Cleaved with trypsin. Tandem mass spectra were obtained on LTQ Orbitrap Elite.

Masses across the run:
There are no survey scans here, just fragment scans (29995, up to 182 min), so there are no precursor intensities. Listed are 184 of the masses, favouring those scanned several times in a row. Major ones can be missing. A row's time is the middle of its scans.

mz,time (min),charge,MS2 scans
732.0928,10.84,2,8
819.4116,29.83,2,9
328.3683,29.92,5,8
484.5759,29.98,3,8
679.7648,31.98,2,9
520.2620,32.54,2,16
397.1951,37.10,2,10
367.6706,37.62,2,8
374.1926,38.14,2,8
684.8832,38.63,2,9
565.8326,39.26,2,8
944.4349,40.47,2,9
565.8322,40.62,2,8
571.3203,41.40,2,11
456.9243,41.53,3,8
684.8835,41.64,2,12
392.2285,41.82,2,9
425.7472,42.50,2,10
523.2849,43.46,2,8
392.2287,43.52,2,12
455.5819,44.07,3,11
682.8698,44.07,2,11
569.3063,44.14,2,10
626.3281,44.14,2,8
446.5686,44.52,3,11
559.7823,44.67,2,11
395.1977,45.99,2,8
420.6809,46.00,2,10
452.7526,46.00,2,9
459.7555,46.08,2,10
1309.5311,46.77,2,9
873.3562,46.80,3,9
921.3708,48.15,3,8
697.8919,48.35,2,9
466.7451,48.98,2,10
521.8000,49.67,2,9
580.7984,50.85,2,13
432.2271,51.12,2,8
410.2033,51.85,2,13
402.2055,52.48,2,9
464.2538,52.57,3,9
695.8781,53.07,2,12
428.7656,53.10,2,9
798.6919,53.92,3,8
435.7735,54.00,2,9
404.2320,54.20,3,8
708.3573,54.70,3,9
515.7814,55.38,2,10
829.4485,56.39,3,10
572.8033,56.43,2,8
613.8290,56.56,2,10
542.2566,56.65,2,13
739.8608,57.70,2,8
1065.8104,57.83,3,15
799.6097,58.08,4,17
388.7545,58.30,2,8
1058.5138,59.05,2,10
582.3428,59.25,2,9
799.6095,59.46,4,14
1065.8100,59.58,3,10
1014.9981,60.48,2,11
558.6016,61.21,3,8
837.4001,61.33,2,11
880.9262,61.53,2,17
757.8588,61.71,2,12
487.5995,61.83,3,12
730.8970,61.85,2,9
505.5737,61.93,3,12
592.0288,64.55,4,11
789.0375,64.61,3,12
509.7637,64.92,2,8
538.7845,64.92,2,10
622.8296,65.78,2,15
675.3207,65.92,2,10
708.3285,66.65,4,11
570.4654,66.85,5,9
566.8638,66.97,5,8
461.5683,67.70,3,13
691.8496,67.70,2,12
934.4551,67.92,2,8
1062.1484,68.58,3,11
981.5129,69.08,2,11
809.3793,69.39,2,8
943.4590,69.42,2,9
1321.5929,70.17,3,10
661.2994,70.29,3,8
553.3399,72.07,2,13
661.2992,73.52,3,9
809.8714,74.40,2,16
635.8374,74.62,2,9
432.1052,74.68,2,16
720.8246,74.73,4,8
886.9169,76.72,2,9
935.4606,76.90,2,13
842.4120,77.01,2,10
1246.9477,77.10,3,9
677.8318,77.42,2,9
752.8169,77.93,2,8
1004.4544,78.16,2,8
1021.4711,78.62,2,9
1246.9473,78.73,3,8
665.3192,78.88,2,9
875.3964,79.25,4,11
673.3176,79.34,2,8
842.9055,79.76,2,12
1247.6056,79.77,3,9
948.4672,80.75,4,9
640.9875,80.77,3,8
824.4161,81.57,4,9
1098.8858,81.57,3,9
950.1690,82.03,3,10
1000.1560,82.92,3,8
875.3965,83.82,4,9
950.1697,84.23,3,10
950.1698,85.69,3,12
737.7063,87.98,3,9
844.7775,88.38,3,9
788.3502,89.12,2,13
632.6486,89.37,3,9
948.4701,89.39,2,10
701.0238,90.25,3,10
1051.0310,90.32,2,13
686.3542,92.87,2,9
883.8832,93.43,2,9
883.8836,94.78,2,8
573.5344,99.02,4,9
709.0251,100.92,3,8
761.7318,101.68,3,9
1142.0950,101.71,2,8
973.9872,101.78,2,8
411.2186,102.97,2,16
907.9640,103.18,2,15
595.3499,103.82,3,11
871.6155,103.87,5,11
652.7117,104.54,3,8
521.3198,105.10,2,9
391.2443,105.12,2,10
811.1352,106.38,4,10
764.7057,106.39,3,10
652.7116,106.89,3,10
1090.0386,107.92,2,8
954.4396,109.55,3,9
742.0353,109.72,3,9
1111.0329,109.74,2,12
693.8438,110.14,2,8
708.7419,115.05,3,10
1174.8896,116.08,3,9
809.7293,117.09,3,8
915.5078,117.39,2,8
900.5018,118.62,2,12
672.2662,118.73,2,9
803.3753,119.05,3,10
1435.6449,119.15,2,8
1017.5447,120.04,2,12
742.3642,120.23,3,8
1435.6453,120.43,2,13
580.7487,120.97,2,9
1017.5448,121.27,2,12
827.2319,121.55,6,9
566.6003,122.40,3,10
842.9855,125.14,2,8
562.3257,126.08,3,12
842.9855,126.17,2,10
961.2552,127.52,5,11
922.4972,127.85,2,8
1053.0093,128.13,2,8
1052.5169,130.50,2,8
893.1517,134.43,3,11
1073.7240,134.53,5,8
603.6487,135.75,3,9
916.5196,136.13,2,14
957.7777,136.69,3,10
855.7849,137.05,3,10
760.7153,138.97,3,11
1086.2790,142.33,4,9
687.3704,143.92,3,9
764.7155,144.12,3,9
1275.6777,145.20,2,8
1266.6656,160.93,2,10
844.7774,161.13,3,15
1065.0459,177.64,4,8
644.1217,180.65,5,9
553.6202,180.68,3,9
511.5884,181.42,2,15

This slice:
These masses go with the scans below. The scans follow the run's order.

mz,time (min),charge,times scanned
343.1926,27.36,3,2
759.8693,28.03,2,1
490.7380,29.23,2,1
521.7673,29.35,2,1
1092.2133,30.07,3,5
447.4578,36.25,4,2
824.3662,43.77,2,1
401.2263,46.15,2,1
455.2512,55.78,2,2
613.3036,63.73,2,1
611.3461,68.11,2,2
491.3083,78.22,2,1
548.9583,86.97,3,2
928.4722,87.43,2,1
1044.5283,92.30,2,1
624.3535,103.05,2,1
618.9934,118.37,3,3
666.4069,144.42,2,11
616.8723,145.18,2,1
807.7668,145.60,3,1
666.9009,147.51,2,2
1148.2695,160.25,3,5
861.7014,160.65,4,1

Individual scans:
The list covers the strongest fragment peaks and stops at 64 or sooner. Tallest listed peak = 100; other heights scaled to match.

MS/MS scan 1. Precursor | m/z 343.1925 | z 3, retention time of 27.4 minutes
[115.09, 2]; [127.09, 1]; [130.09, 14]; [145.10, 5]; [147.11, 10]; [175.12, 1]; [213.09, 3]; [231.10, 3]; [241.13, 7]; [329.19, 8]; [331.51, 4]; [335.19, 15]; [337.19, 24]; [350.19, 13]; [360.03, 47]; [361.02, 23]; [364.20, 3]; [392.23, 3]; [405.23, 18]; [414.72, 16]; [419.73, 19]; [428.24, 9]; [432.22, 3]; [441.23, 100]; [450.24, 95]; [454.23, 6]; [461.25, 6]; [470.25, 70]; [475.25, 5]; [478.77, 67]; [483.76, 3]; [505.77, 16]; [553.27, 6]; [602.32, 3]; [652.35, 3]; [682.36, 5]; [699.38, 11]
Match: ATRPSRPDK
Match confidence: very strong
Peak identities: y1-NH3 = 130.09; a2 = 145.10; y1 = 147.11; internal PD = 213.09; b3 = 329.19; b6^2 = 335.19; prec-H2O^3 = 337.19; y6^2 = 350.19; y7-NH3^2 = 419.73; y7^2 = 428.24; b8-H2O^2 = 432.22; b8^2 = 441.23; y8-NH3^2 = 470.25; y8^2 = 478.77; internal PSRPD = 553.27; y5 = 602.32; b6-NH3 = 652.35; y6-NH3 = 682.36; y6 = 699.38

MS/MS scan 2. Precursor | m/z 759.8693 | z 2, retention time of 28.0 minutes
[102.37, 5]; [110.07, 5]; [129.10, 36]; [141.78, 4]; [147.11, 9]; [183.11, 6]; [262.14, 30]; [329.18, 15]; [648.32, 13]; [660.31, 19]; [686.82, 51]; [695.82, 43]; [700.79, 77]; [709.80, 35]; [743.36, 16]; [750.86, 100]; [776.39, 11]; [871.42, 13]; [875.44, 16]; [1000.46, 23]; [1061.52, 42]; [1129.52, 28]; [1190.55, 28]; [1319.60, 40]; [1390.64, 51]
Match: KAEEGEVQEEKDK
Match confidence: very strong
Peak identities: y1-H2O = 129.10; y1 = 147.11; b2-NH3 = 183.11; y2 = 262.14; b3 = 329.18; y5 = 648.32; y11^2 = 660.31; b12^2 = 686.82; y12^2 = 695.82; b7 = 743.36; prec-H2O^2 = 750.86; y6 = 776.39; b8 = 871.42; y7 = 875.44; b9 = 1000.46; y9 = 1061.52; b10 = 1129.52; y10 = 1190.55; y11 = 1319.60; y12 = 1390.64

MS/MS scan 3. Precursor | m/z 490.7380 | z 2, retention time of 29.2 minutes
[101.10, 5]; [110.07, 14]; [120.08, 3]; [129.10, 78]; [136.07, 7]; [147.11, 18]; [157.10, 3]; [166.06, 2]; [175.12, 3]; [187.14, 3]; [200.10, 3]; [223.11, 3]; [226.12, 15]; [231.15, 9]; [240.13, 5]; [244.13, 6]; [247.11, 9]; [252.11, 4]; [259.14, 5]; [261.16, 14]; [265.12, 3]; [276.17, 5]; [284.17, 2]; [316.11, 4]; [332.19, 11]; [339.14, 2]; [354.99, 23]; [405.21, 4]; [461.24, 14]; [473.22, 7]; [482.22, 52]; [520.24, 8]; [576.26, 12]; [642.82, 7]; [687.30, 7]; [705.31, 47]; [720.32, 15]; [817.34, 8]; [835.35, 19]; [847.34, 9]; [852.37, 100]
Match: KFEDEANK
Match confidence: very strong
Peak identities: imm F = 120.08; y1-H2O = 129.10; y1 = 147.11; y2-NH3 = 244.13; b4-NH3^2 = 252.11; b2-NH3 = 259.14; y2 = 261.16; b2 = 276.17; internal DEA = 316.11; y3 = 332.19; b3 = 405.21; y4 = 461.24; prec-NH3^2 = 482.22; b4 = 520.24; y5 = 576.26; y6-H2O = 687.30; y6 = 705.31; b6 = 720.32; b7-NH3 = 817.34; y7-NH3 = 835.35; y7 = 852.37

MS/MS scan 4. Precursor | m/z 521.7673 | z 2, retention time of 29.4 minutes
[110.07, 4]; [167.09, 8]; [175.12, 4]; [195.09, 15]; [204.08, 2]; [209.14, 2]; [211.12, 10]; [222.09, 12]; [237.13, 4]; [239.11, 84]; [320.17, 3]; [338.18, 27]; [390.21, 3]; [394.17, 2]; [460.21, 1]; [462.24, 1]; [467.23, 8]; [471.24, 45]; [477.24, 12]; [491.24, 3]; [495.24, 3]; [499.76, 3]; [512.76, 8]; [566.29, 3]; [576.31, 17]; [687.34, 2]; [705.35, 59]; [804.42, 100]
Match: THVEVSSQR
Match confidence: very strong
Peak identities: imm H = 110.07; y1 = 175.12; a2 = 211.12; b2 = 239.11; b3-H2O = 320.17; b3 = 338.18; y3 = 390.21; y4-NH3 = 460.21; y8-H2O^2 = 462.24; b4 = 467.23; y8^2 = 471.24; y4 = 477.24; prec-H2O^2 = 512.76; b5 = 566.29; y5 = 576.31; y6-H2O = 687.34; y6 = 705.35; y7 = 804.42

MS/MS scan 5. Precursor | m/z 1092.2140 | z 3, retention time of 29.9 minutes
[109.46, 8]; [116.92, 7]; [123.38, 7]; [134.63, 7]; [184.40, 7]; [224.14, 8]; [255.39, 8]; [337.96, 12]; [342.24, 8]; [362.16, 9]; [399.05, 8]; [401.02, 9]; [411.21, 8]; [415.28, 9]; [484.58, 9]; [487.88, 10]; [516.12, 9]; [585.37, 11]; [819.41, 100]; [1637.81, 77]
Match: QTQFLFTVIDNQTTGTNYENMKFGHVIK
Match confidence: weak
Peak identities: y3-NH3 = 342.24; y14^2 = 819.41; b14 = 1637.81

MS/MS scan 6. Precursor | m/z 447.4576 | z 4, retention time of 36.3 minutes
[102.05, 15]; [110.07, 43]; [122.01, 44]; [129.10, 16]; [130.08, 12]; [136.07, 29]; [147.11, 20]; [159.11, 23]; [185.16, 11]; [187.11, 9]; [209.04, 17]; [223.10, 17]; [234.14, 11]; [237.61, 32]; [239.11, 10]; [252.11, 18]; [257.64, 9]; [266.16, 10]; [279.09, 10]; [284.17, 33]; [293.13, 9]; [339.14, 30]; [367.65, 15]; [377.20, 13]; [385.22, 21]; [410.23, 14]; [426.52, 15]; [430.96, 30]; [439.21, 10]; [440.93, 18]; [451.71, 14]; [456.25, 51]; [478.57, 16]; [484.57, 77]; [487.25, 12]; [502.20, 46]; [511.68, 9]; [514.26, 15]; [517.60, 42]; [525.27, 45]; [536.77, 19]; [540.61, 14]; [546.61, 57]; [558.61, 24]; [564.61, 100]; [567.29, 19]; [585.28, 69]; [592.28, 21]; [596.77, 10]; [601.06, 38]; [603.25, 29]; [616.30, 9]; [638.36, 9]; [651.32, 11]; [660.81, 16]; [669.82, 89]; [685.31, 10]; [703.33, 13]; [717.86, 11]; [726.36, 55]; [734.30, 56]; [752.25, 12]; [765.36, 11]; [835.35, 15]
Match: C[Methylthio]SVLHEGLHNHHTEK
Match confidence: very strong
Peak identities: imm E = 102.05; imm H = 110.07; a1 = 122.01; y1 = 147.11; a2 = 209.04; y4^2 = 257.64; y3 = 377.20; y7^2 = 451.71; y12^3 = 484.57; y4 = 514.26; y13^3 = 517.60; y9^2 = 536.77; y14^3 = 546.61; y10-H2O^2 = 592.28; y5 = 651.32; y11-H2O^2 = 660.81; y11^2 = 669.82; y12-NH3^2 = 717.86; y12^2 = 726.36; y6 = 765.36

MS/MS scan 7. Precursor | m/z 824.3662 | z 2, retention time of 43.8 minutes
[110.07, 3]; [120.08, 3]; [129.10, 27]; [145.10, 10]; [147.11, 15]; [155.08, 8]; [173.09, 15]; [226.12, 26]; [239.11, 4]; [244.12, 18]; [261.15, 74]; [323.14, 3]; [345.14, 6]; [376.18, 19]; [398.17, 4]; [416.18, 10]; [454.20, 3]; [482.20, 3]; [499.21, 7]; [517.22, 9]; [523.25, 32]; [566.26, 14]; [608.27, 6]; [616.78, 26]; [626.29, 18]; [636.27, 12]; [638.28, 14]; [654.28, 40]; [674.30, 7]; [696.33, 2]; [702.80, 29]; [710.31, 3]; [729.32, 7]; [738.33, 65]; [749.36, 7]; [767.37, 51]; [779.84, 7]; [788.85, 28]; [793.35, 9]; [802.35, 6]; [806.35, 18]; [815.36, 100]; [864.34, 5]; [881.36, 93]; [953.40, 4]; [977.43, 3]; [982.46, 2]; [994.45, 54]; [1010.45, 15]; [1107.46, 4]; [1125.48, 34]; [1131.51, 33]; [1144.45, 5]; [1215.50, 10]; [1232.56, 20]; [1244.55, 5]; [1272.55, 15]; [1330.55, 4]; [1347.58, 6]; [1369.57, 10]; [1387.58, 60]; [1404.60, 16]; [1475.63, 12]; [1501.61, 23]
Match: ATAGDTHLGGEDFDNK
Match confidence: very strong
Peak identities: imm H = 110.07; imm F = 120.08; y1-H2O = 129.10; a2 = 145.10; y1 = 147.11; b2-H2O = 155.08; b2 = 173.09; b3-H2O = 226.12; internal TH = 239.11; y2 = 261.15; internal TAGD = 345.14; y3 = 376.18; b5-H2O = 398.17; b5 = 416.18; b6-H2O = 499.21; b6 = 517.22; y4 = 523.25; y10^2 = 566.26; y11^2 = 616.78; a7 = 626.29; b7-H2O = 636.27; y5 = 638.28; b7 = 654.28; y12^2 = 674.30; y13^2 = 702.80; y14-H2O^2 = 729.32; y14^2 = 738.33; b8-H2O = 749.36; b8 = 767.37; y15-H2O^2 = 779.84; y15^2 = 788.85; prec-H2O^2 = 815.36; y8-NH3 = 864.34; y8 = 881.36; y9-NH3 = 977.43; a11 = 982.46; y9 = 994.45; b11 = 1010.45; b12 = 1125.48; y10 = 1131.51; y11 = 1232.56; a13 = 1244.55; b13 = 1272.55; y12-NH3 = 1330.55; y12 = 1347.58; b14-H2O = 1369.57; b14 = 1387.58; y13 = 1404.60; y14 = 1475.63; b15 = 1501.61

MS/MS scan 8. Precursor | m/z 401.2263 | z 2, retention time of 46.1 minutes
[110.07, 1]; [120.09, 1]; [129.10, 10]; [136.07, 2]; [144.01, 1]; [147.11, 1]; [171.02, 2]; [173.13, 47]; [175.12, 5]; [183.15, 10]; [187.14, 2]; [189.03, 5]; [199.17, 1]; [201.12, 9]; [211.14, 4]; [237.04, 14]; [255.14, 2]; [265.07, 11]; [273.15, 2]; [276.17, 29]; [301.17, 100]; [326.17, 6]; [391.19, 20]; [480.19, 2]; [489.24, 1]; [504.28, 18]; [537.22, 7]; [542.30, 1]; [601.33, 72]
Match: SLPIDTR
Match confidence: very strong
Peak identities: a2 = 173.13; y1 = 175.12; internal LP-CO = 183.15; b2 = 201.12; internal LP = 211.14; y2 = 276.17; y5^2 = 301.17; internal PID = 326.17; y3 = 391.19; y4 = 504.28; y5 = 601.33

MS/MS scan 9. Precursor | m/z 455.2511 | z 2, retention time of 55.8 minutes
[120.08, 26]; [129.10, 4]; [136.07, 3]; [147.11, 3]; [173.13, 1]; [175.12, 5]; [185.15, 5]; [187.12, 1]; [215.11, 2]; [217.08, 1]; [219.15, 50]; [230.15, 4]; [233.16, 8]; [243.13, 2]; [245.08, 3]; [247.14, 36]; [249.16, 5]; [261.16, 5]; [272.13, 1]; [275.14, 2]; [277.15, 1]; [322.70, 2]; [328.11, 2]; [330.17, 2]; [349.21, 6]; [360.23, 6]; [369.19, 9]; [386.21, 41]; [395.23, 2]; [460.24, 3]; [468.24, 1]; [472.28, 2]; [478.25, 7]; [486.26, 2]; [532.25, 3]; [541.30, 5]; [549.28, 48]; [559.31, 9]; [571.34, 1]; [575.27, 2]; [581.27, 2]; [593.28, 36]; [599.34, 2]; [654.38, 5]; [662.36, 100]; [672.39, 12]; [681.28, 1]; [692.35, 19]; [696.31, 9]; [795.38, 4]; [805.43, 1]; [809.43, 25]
Match: not identified

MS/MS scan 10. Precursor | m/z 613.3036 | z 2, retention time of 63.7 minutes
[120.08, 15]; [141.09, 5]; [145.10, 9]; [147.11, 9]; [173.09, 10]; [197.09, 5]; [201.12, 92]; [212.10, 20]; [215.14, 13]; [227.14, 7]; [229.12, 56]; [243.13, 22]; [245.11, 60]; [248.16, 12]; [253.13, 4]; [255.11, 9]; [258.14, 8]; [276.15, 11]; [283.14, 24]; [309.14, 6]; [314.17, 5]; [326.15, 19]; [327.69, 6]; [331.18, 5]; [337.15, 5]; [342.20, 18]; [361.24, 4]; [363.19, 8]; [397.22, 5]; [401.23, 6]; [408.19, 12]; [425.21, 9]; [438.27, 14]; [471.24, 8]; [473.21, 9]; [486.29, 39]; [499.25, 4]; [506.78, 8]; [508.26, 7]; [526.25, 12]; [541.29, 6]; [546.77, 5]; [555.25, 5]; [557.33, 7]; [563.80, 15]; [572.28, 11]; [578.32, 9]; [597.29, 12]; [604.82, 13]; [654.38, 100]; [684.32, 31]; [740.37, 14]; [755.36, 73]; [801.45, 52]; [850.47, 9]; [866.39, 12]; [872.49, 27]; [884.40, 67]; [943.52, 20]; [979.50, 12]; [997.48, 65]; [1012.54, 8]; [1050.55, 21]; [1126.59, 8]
Match: DILEASAYDTK
Match confidence: very strong
Peak identities: y1 = 147.11; a2 = 201.12; internal LE-CO = 215.14; b2 = 229.12; internal LE = 243.13; y2 = 248.16; internal LEA = 314.17; b3 = 342.20; y3 = 363.19; b4 = 471.24; y9^2 = 499.25; y4 = 526.25; y5 = 597.29; y6 = 684.32; y7 = 755.36; y8-H2O = 866.39; y8 = 884.40; y9 = 997.48

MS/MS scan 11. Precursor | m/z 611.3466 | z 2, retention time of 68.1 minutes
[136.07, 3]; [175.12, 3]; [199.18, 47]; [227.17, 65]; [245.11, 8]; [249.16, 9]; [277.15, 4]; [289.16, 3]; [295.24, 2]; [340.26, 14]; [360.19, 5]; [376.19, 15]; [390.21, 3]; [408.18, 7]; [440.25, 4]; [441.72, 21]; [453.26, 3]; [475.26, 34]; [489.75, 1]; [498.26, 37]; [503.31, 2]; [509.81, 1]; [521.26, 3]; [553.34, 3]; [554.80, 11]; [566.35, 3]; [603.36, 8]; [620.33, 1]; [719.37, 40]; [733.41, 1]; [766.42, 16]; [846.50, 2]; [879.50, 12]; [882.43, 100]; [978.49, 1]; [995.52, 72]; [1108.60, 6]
Match: ILIYNPM[Oxidation]LTK
Match confidence: weak
Peak identities: imm Y = 136.07; a2 = 199.18; b2 = 227.17; internal IY-CO = 249.16; internal IY = 277.15; b3 = 340.26; y6^2 = 360.19; y7^2 = 441.72; y8-NH3^2 = 489.75; y8^2 = 498.26; y9^2 = 554.80; y6 = 719.37; y7 = 882.43; y8-NH3 = 978.49; y8 = 995.52; y9 = 1108.60

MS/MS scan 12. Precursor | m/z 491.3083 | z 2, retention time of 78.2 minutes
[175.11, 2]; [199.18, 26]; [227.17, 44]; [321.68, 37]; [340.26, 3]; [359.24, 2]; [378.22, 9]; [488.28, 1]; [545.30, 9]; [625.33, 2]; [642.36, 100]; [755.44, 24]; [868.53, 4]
Match: LLLPGELAR
Match confidence: very strong
Peak identities: a2 = 199.18; b2 = 227.17; y6^2 = 321.68; b3 = 340.26; y3 = 359.24; y7^2 = 378.22; y4 = 488.28; y5 = 545.30; y6-NH3 = 625.33; y6 = 642.36; y7 = 755.44; y8 = 868.53

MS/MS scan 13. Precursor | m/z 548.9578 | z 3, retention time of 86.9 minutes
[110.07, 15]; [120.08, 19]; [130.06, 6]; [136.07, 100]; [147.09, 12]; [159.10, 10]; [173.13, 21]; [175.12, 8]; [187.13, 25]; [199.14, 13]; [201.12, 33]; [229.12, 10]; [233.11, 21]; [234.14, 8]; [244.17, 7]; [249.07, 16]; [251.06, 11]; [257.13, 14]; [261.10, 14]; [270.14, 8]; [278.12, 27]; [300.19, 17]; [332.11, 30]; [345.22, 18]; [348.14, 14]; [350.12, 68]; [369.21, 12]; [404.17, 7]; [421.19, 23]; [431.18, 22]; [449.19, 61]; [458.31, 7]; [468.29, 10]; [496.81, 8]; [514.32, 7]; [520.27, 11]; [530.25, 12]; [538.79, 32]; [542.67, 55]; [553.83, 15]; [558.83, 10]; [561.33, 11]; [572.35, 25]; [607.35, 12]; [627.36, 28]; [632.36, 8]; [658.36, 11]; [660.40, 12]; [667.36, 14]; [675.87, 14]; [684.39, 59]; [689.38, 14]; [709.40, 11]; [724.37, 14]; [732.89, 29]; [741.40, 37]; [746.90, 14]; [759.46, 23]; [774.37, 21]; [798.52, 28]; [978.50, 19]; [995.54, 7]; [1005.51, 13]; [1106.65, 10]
Match: YNNFNGHLLNIGLR
Match confidence: very strong
Peak identities: imm H = 110.07; imm F = 120.08; imm Y = 136.07; y1 = 175.12; y3 = 345.22; y4 = 458.31; y8^2 = 468.29; y9^2 = 496.81; y10^2 = 553.83; y5 = 572.35; y11^2 = 627.36; y12-NH3^2 = 675.87; y12^2 = 684.39; y13-NH3^2 = 732.89; y13^2 = 741.40; y7 = 798.52; y10 = 1106.65

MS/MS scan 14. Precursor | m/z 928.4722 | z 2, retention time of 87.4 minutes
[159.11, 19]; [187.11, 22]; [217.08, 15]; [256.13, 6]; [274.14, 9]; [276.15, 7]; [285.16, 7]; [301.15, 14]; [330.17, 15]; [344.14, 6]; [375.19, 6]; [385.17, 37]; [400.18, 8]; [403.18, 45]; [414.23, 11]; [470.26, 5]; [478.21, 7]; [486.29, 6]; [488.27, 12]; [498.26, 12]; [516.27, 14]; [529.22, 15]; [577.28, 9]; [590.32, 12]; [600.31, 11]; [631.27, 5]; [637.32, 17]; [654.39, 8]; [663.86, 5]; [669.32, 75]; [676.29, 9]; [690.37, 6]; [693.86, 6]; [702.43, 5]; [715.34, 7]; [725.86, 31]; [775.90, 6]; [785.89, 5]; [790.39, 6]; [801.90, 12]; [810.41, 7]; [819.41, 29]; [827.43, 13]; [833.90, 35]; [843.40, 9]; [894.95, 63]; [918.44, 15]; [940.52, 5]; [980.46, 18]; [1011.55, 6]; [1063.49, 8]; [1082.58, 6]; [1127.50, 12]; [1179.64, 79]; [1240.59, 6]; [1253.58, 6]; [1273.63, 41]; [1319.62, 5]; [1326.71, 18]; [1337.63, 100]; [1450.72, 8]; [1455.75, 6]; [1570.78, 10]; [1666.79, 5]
Match: ANVDEFPAAIHIVSDEK picked at isotope +1
Match confidence: strong
Peak identities: y2 = 276.15; b3 = 285.16; internal VDE = 344.14; b4 = 400.18; y4 = 478.21; b5 = 529.22; y5 = 577.28; y11^2 = 590.32; y12^2 = 663.86; b6 = 676.29; y6 = 690.37; y14^2 = 785.89; b15^2 = 790.39; y7-NH3 = 810.41; y7 = 827.43; y8 = 940.52; y9 = 1011.55; y10 = 1082.58; y11 = 1179.64; y12 = 1326.71; y13 = 1455.75; y14 = 1570.78

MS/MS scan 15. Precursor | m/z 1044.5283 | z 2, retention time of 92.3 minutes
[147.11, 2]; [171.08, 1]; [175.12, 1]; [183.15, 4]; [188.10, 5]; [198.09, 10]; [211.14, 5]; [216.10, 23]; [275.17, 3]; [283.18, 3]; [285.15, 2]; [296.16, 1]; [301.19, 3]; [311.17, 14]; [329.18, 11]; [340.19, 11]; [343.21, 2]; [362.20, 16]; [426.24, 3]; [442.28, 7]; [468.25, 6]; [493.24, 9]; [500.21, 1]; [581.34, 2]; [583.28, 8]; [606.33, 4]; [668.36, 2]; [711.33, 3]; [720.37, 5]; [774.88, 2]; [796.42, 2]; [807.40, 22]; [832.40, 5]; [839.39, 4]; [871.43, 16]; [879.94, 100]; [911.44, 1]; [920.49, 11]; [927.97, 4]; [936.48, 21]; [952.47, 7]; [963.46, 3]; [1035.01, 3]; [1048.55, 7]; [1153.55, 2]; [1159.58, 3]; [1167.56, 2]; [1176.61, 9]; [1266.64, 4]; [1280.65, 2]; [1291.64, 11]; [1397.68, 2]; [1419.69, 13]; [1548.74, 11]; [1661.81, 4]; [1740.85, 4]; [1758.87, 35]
Match: NTLPLEQDQQISNLMSQK picked at isotope +1
Match confidence: very strong
Peak identities: y1 = 147.11; internal LP-CO = 183.15; a2 = 188.10; b2-H2O = 198.09; internal LP = 211.14; b2 = 216.10; y2 = 275.17; a3 = 301.19; b3-H2O = 311.17; b3 = 329.18; internal PLE = 340.19; y3 = 362.20; b4 = 426.24; internal PLEQ = 468.25; y4 = 493.24; internal QDQQ = 500.21; internal PLEQD = 583.28; y5 = 606.33; b6 = 668.36; internal PLEQDQ = 711.33; y6 = 720.37; y13^2 = 774.88; b7 = 796.42; y7 = 807.40; y15-NH3^2 = 871.43; y15^2 = 879.94; b8 = 911.44; y8 = 920.49; y16-NH3^2 = 927.97; y16^2 = 936.48; y9 = 1048.55; y10-NH3 = 1159.58; b10 = 1167.56; y10 = 1176.61; b11 = 1280.65; y11 = 1291.64; y12 = 1419.69; y13 = 1548.74; y14 = 1661.81; y15-H2O = 1740.85; y15 = 1758.87

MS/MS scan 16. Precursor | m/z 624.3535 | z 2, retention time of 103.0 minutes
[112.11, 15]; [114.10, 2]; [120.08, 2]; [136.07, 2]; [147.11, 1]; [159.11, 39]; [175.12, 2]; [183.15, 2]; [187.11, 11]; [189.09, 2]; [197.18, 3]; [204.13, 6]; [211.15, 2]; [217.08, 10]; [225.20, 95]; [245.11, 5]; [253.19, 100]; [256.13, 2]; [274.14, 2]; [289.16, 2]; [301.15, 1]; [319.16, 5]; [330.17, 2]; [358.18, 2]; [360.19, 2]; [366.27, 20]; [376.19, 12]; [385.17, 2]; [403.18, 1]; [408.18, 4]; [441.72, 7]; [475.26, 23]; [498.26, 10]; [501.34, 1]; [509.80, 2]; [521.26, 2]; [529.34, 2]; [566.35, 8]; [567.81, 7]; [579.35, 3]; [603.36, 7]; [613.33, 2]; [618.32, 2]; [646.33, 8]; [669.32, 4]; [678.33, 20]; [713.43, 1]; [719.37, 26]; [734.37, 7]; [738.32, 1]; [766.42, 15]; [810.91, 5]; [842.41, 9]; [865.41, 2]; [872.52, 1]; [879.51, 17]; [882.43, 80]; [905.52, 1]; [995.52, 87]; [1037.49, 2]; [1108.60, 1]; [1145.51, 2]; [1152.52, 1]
Match: [Delta:H(2)C(2)]-ILIYNPM[Oxidation]LTK
Match confidence: moderate
Peak identities: a1 = 112.11; imm Y = 136.07; y1 = 147.11; a2 = 225.20; b2 = 253.19; internal PM[Oxidation]L = 358.18; y6^2 = 360.19; b3 = 366.27; y7^2 = 441.72; y8^2 = 498.26; b4 = 529.34; y6 = 719.37; y7-NH3 = 865.41; y7 = 882.43; y8 = 995.52; y9 = 1108.60

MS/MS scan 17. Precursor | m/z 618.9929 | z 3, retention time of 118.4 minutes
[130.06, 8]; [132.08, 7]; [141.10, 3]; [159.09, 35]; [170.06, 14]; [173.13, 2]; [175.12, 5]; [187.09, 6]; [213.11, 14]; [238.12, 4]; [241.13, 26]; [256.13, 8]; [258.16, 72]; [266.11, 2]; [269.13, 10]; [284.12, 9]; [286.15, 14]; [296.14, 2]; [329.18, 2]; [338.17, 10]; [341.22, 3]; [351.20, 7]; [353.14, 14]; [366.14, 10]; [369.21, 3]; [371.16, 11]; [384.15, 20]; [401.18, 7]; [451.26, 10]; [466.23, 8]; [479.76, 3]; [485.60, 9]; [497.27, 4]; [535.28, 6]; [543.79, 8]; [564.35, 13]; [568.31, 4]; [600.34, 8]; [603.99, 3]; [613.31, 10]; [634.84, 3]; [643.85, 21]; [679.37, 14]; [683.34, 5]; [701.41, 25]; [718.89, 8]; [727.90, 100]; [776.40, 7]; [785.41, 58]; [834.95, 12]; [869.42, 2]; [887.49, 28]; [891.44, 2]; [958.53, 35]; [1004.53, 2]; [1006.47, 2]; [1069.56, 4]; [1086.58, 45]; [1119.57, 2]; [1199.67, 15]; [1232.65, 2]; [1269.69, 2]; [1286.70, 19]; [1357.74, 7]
Match: WVDPASIQAWHLLYR
Match confidence: very strong
Peak identities: imm W = 159.09; y1 = 175.12; internal PAS-H2O = 238.12; internal PAS = 256.13; a2 = 258.16; internal DPA = 284.12; b2 = 286.15; internal SIQ = 329.18; y5^2 = 351.20; internal PASI = 369.21; internal DPAS = 371.16; b3 = 401.18; y3 = 451.26; y12^3 = 485.60; internal PASIQ = 497.27; y8-NH3^2 = 535.28; y8^2 = 543.79; y4 = 564.35; internal PASIQA = 568.31; y9^2 = 600.34; prec-NH3^3 = 613.31; y10^2 = 643.85; y11^2 = 679.37; y5 = 701.41; y12-H2O^2 = 718.89; y12^2 = 727.90; y13-H2O^2 = 776.40; y13^2 = 785.41; y14^2 = 834.95; y6 = 887.49; y7 = 958.53; y8-NH3 = 1069.56; y8 = 1086.58; y9 = 1199.67; y10 = 1286.70; y11 = 1357.74

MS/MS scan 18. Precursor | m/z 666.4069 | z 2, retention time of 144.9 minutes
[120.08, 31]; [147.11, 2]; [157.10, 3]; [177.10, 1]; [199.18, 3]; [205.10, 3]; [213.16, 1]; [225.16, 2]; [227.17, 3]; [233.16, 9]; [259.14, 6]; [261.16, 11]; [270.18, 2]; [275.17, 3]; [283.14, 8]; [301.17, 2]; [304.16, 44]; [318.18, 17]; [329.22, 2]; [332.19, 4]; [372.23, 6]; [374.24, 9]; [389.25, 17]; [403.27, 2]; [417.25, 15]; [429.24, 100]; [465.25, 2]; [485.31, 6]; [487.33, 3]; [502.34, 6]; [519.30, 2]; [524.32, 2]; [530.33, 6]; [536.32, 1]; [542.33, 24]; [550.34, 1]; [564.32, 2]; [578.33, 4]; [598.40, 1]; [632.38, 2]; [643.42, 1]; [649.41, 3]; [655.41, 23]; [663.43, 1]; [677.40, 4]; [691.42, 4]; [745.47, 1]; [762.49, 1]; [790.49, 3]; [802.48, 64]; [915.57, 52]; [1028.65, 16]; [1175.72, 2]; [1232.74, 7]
Match: VGFLLFLLPGQK
Match confidence: very strong
Peak identities: imm F = 120.08; b2 = 157.10; internal GF-CO = 177.10; internal LL-CO = 199.18; internal GF = 205.10; internal LL = 227.17; internal FL-CO = 233.16; internal FL = 261.16; y2 = 275.17; internal PGQ = 283.14; b3 = 304.16; internal GFL = 318.18; y3 = 332.19; internal FLL = 374.24; a4 = 389.25; b4 = 417.25; y4 = 429.24; internal LLFL = 487.33; a5 = 502.34; b5 = 530.33; y5 = 542.33; a6 = 649.41; y6 = 655.41; b6 = 677.40; a7 = 762.49; b7 = 790.49; y7 = 802.48; y8 = 915.57; y9 = 1028.65; y10 = 1175.72; y11 = 1232.74

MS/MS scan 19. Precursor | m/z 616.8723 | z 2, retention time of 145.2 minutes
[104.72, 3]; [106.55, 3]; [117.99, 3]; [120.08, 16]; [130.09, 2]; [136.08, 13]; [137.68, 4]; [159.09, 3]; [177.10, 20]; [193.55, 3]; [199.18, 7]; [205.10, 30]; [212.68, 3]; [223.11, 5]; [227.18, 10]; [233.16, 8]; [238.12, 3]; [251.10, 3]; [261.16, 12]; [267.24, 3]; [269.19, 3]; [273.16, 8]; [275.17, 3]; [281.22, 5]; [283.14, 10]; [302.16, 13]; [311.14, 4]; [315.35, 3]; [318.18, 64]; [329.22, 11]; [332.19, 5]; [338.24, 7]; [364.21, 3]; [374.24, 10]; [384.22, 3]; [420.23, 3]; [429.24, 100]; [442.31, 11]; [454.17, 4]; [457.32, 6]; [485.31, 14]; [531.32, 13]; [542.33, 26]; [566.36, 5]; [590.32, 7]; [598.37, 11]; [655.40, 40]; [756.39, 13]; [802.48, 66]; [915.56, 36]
Compared with scan 18, this peptide measures about 99.07 Da lighter. Recurring here: scan 18's y2, y3, y4, y5, y6, y7 and y8. Shifted by that mass: that scan's b3 to 205.10 (b2 here), b4 to 318.18 (b3 here).
Match: GFLLFLLPGQK
Match confidence: very strong
Peak identities: imm F = 120.08; y1-NH3 = 130.09; a2 = 177.10; internal LL-CO = 199.18; b2 = 205.10; internal LL = 227.18; internal FL = 261.16; y2 = 275.17; internal PGQ = 283.14; b3 = 318.18; y3 = 332.19; internal FLL = 374.24; y4 = 429.24; y5 = 542.33; y6 = 655.40; y7 = 802.48; y8 = 915.56

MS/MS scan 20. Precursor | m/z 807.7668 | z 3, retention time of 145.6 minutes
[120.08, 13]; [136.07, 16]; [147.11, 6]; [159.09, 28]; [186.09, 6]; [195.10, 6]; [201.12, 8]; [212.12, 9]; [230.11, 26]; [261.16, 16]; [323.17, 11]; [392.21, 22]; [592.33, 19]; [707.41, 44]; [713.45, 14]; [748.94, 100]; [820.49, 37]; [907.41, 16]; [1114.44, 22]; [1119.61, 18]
Match: TQTQMFSTPPQQLILGIIYNK
Match confidence: strong
Peak identities: imm F = 120.08; imm Y = 136.07; y1 = 147.11; b2 = 230.11; internal PPQ = 323.17; y6 = 707.41; y13^2 = 748.94; y7 = 820.49; b8-H2O = 907.41

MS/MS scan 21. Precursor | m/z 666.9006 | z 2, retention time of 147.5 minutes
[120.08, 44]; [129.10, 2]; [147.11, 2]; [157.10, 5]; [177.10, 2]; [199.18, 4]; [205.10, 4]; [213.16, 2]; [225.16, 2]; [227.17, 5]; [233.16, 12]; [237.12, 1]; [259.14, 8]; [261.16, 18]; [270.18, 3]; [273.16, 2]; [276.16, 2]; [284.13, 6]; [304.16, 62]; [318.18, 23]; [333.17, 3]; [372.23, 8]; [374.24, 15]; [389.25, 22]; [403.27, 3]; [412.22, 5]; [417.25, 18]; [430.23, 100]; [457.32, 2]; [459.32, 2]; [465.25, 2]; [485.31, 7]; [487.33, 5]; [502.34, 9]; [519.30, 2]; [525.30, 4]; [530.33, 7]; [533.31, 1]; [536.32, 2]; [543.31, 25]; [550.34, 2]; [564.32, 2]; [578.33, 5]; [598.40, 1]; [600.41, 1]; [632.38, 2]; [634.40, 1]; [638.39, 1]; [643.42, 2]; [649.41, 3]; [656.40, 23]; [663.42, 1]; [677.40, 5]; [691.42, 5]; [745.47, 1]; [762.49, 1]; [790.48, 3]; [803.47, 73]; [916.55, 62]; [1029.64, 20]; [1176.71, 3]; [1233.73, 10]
Relative to scan 18, this peptide measures about 0.99 Da heavier. The peaks in common include that scan's b2, b3, b4, b5, b6 and b7. Shifted by that mass: scan 18's y3 to 333.17, y4 to 430.23, y5 to 543.31, y6 to 656.40, y7 to 803.47.
Match: VGFLLFLLPGQ[Deamidated]K
Match confidence: strong
Peak identities: imm F = 120.08; a2 = 129.10; y1 = 147.11; b2 = 157.10; internal LL-CO = 199.18; internal LL = 227.17; internal FL-CO = 233.16; internal FL = 261.16; b3 = 304.16; internal GFL = 318.18; y3 = 333.17; internal FLL = 374.24; a4 = 389.25; y4-H2O = 412.22; b4 = 417.25; y4 = 430.23; internal LLFL = 487.33; a5 = 502.34; b5 = 530.33; y5 = 543.31; a6 = 649.41; y6 = 656.40; b6 = 677.40; a7 = 762.49; b7 = 790.48; y7 = 803.47; y8 = 916.55; y9 = 1029.64; y10 = 1176.71; y11 = 1233.73

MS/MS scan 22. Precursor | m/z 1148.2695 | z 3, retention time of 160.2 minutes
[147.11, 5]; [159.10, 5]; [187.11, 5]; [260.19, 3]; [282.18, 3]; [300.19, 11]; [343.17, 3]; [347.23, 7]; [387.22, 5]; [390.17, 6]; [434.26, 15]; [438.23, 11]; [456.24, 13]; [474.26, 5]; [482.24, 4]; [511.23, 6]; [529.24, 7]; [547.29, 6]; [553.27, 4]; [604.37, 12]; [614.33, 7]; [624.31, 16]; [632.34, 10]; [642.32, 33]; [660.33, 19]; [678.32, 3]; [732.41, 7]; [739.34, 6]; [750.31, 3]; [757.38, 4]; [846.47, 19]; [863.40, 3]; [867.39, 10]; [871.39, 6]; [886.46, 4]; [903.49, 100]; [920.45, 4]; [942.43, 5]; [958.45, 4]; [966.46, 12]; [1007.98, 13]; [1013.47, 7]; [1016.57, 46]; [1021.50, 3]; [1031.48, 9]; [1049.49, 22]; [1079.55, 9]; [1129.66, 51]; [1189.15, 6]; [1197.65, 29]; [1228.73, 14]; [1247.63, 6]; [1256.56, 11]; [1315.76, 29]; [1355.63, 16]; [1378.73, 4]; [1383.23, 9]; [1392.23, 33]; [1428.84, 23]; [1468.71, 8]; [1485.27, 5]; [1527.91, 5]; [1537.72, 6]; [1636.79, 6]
Match: SVISSWPYEPQQQAADQVLSVLLGNQGLSSIK
Match confidence: very strong
Peak identities: y1 = 147.11; b2 = 187.11; y2 = 260.19; b3-H2O = 282.18; b3 = 300.19; y3 = 347.23; b4 = 387.22; internal PYE = 390.17; y4 = 434.26; b5-H2O = 456.24; b5 = 474.26; internal PQQQ = 482.24; internal PQQQA = 553.27; y6 = 604.37; internal PQQQAA = 624.31; a6 = 632.34; b6-H2O = 642.32; b6 = 660.33; b7 = 757.38; y8 = 846.47; y9-NH3 = 886.46; y9 = 903.49; b8 = 920.45; y10 = 1016.57; a9 = 1021.50; b9-H2O = 1031.48; b9 = 1049.49; y11 = 1129.66; y23-NH3^2 = 1189.15; y23^2 = 1197.65; y12 = 1228.73; y13 = 1315.76; y26-H2O^2 = 1383.23; y26^2 = 1392.23; y14 = 1428.84; y27^2 = 1485.27; y15 = 1527.91

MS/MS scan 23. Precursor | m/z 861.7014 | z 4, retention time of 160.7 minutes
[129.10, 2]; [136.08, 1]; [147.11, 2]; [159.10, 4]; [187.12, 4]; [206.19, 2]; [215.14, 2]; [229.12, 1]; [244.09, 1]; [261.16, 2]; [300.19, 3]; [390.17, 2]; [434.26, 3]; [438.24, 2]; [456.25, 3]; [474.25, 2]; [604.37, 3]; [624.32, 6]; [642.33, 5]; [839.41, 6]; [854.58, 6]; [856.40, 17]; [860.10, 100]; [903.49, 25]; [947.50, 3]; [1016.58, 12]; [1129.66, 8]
Match: SVISSWPYEPQQQAADQVLSVLLGNQGLSSIK picked at isotope +1
Match confidence: strong
Peak identities: y1-H2O = 129.10; imm Y = 136.08; y1 = 147.11; b3 = 300.19; internal PYE = 390.17; y4 = 434.26; b5-H2O = 456.25; b5 = 474.25; y6 = 604.37; b6-H2O = 642.33; y9 = 903.49; y10 = 1016.58; y11 = 1129.66

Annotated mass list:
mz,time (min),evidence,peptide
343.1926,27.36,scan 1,ATRPSRPDK
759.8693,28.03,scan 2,KAEEGEVQEEKDK
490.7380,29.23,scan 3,KFEDEANK
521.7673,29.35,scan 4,THVEVSSQR
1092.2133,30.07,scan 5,QTQFLFTVIDNQTTGTNYENMKFGHVIK (uncertain)
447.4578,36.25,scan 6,C[Methylthio]SVLHEGLHNHHTEK
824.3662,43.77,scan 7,ATAGDTHLGGEDFDNK
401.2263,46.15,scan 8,SLPIDTR
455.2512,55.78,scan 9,unknown
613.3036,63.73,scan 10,DILEASAYDTK
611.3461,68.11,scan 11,ILIYNPM[Oxidation]LTK (only a guess)
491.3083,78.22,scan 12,LLLPGELAR
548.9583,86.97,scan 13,YNNFNGHLLNIGLR
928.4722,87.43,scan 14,ANVDEFPAAIHIVSDEK picked at isotope +1
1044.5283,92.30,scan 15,NTLPLEQDQQISNLMSQK picked at isotope +1
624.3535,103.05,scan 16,[Delta:H(2)C(2)]-ILIYNPM[Oxidation]LTK (uncertain)
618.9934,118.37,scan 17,WVDPASIQAWHLLYR
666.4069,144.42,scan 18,VGFLLFLLPGQK
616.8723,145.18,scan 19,GFLLFLLPGQK
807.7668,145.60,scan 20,TQTQMFSTPPQQLILGIIYNK
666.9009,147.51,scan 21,VGFLLFLLPGQ[Deamidated]K
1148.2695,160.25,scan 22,SVISSWPYEPQQQAADQVLSVLLGNQGLSSIK
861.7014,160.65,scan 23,SVISSWPYEPQQQAADQVLSVLLGNQGLSSIK picked at isotope +1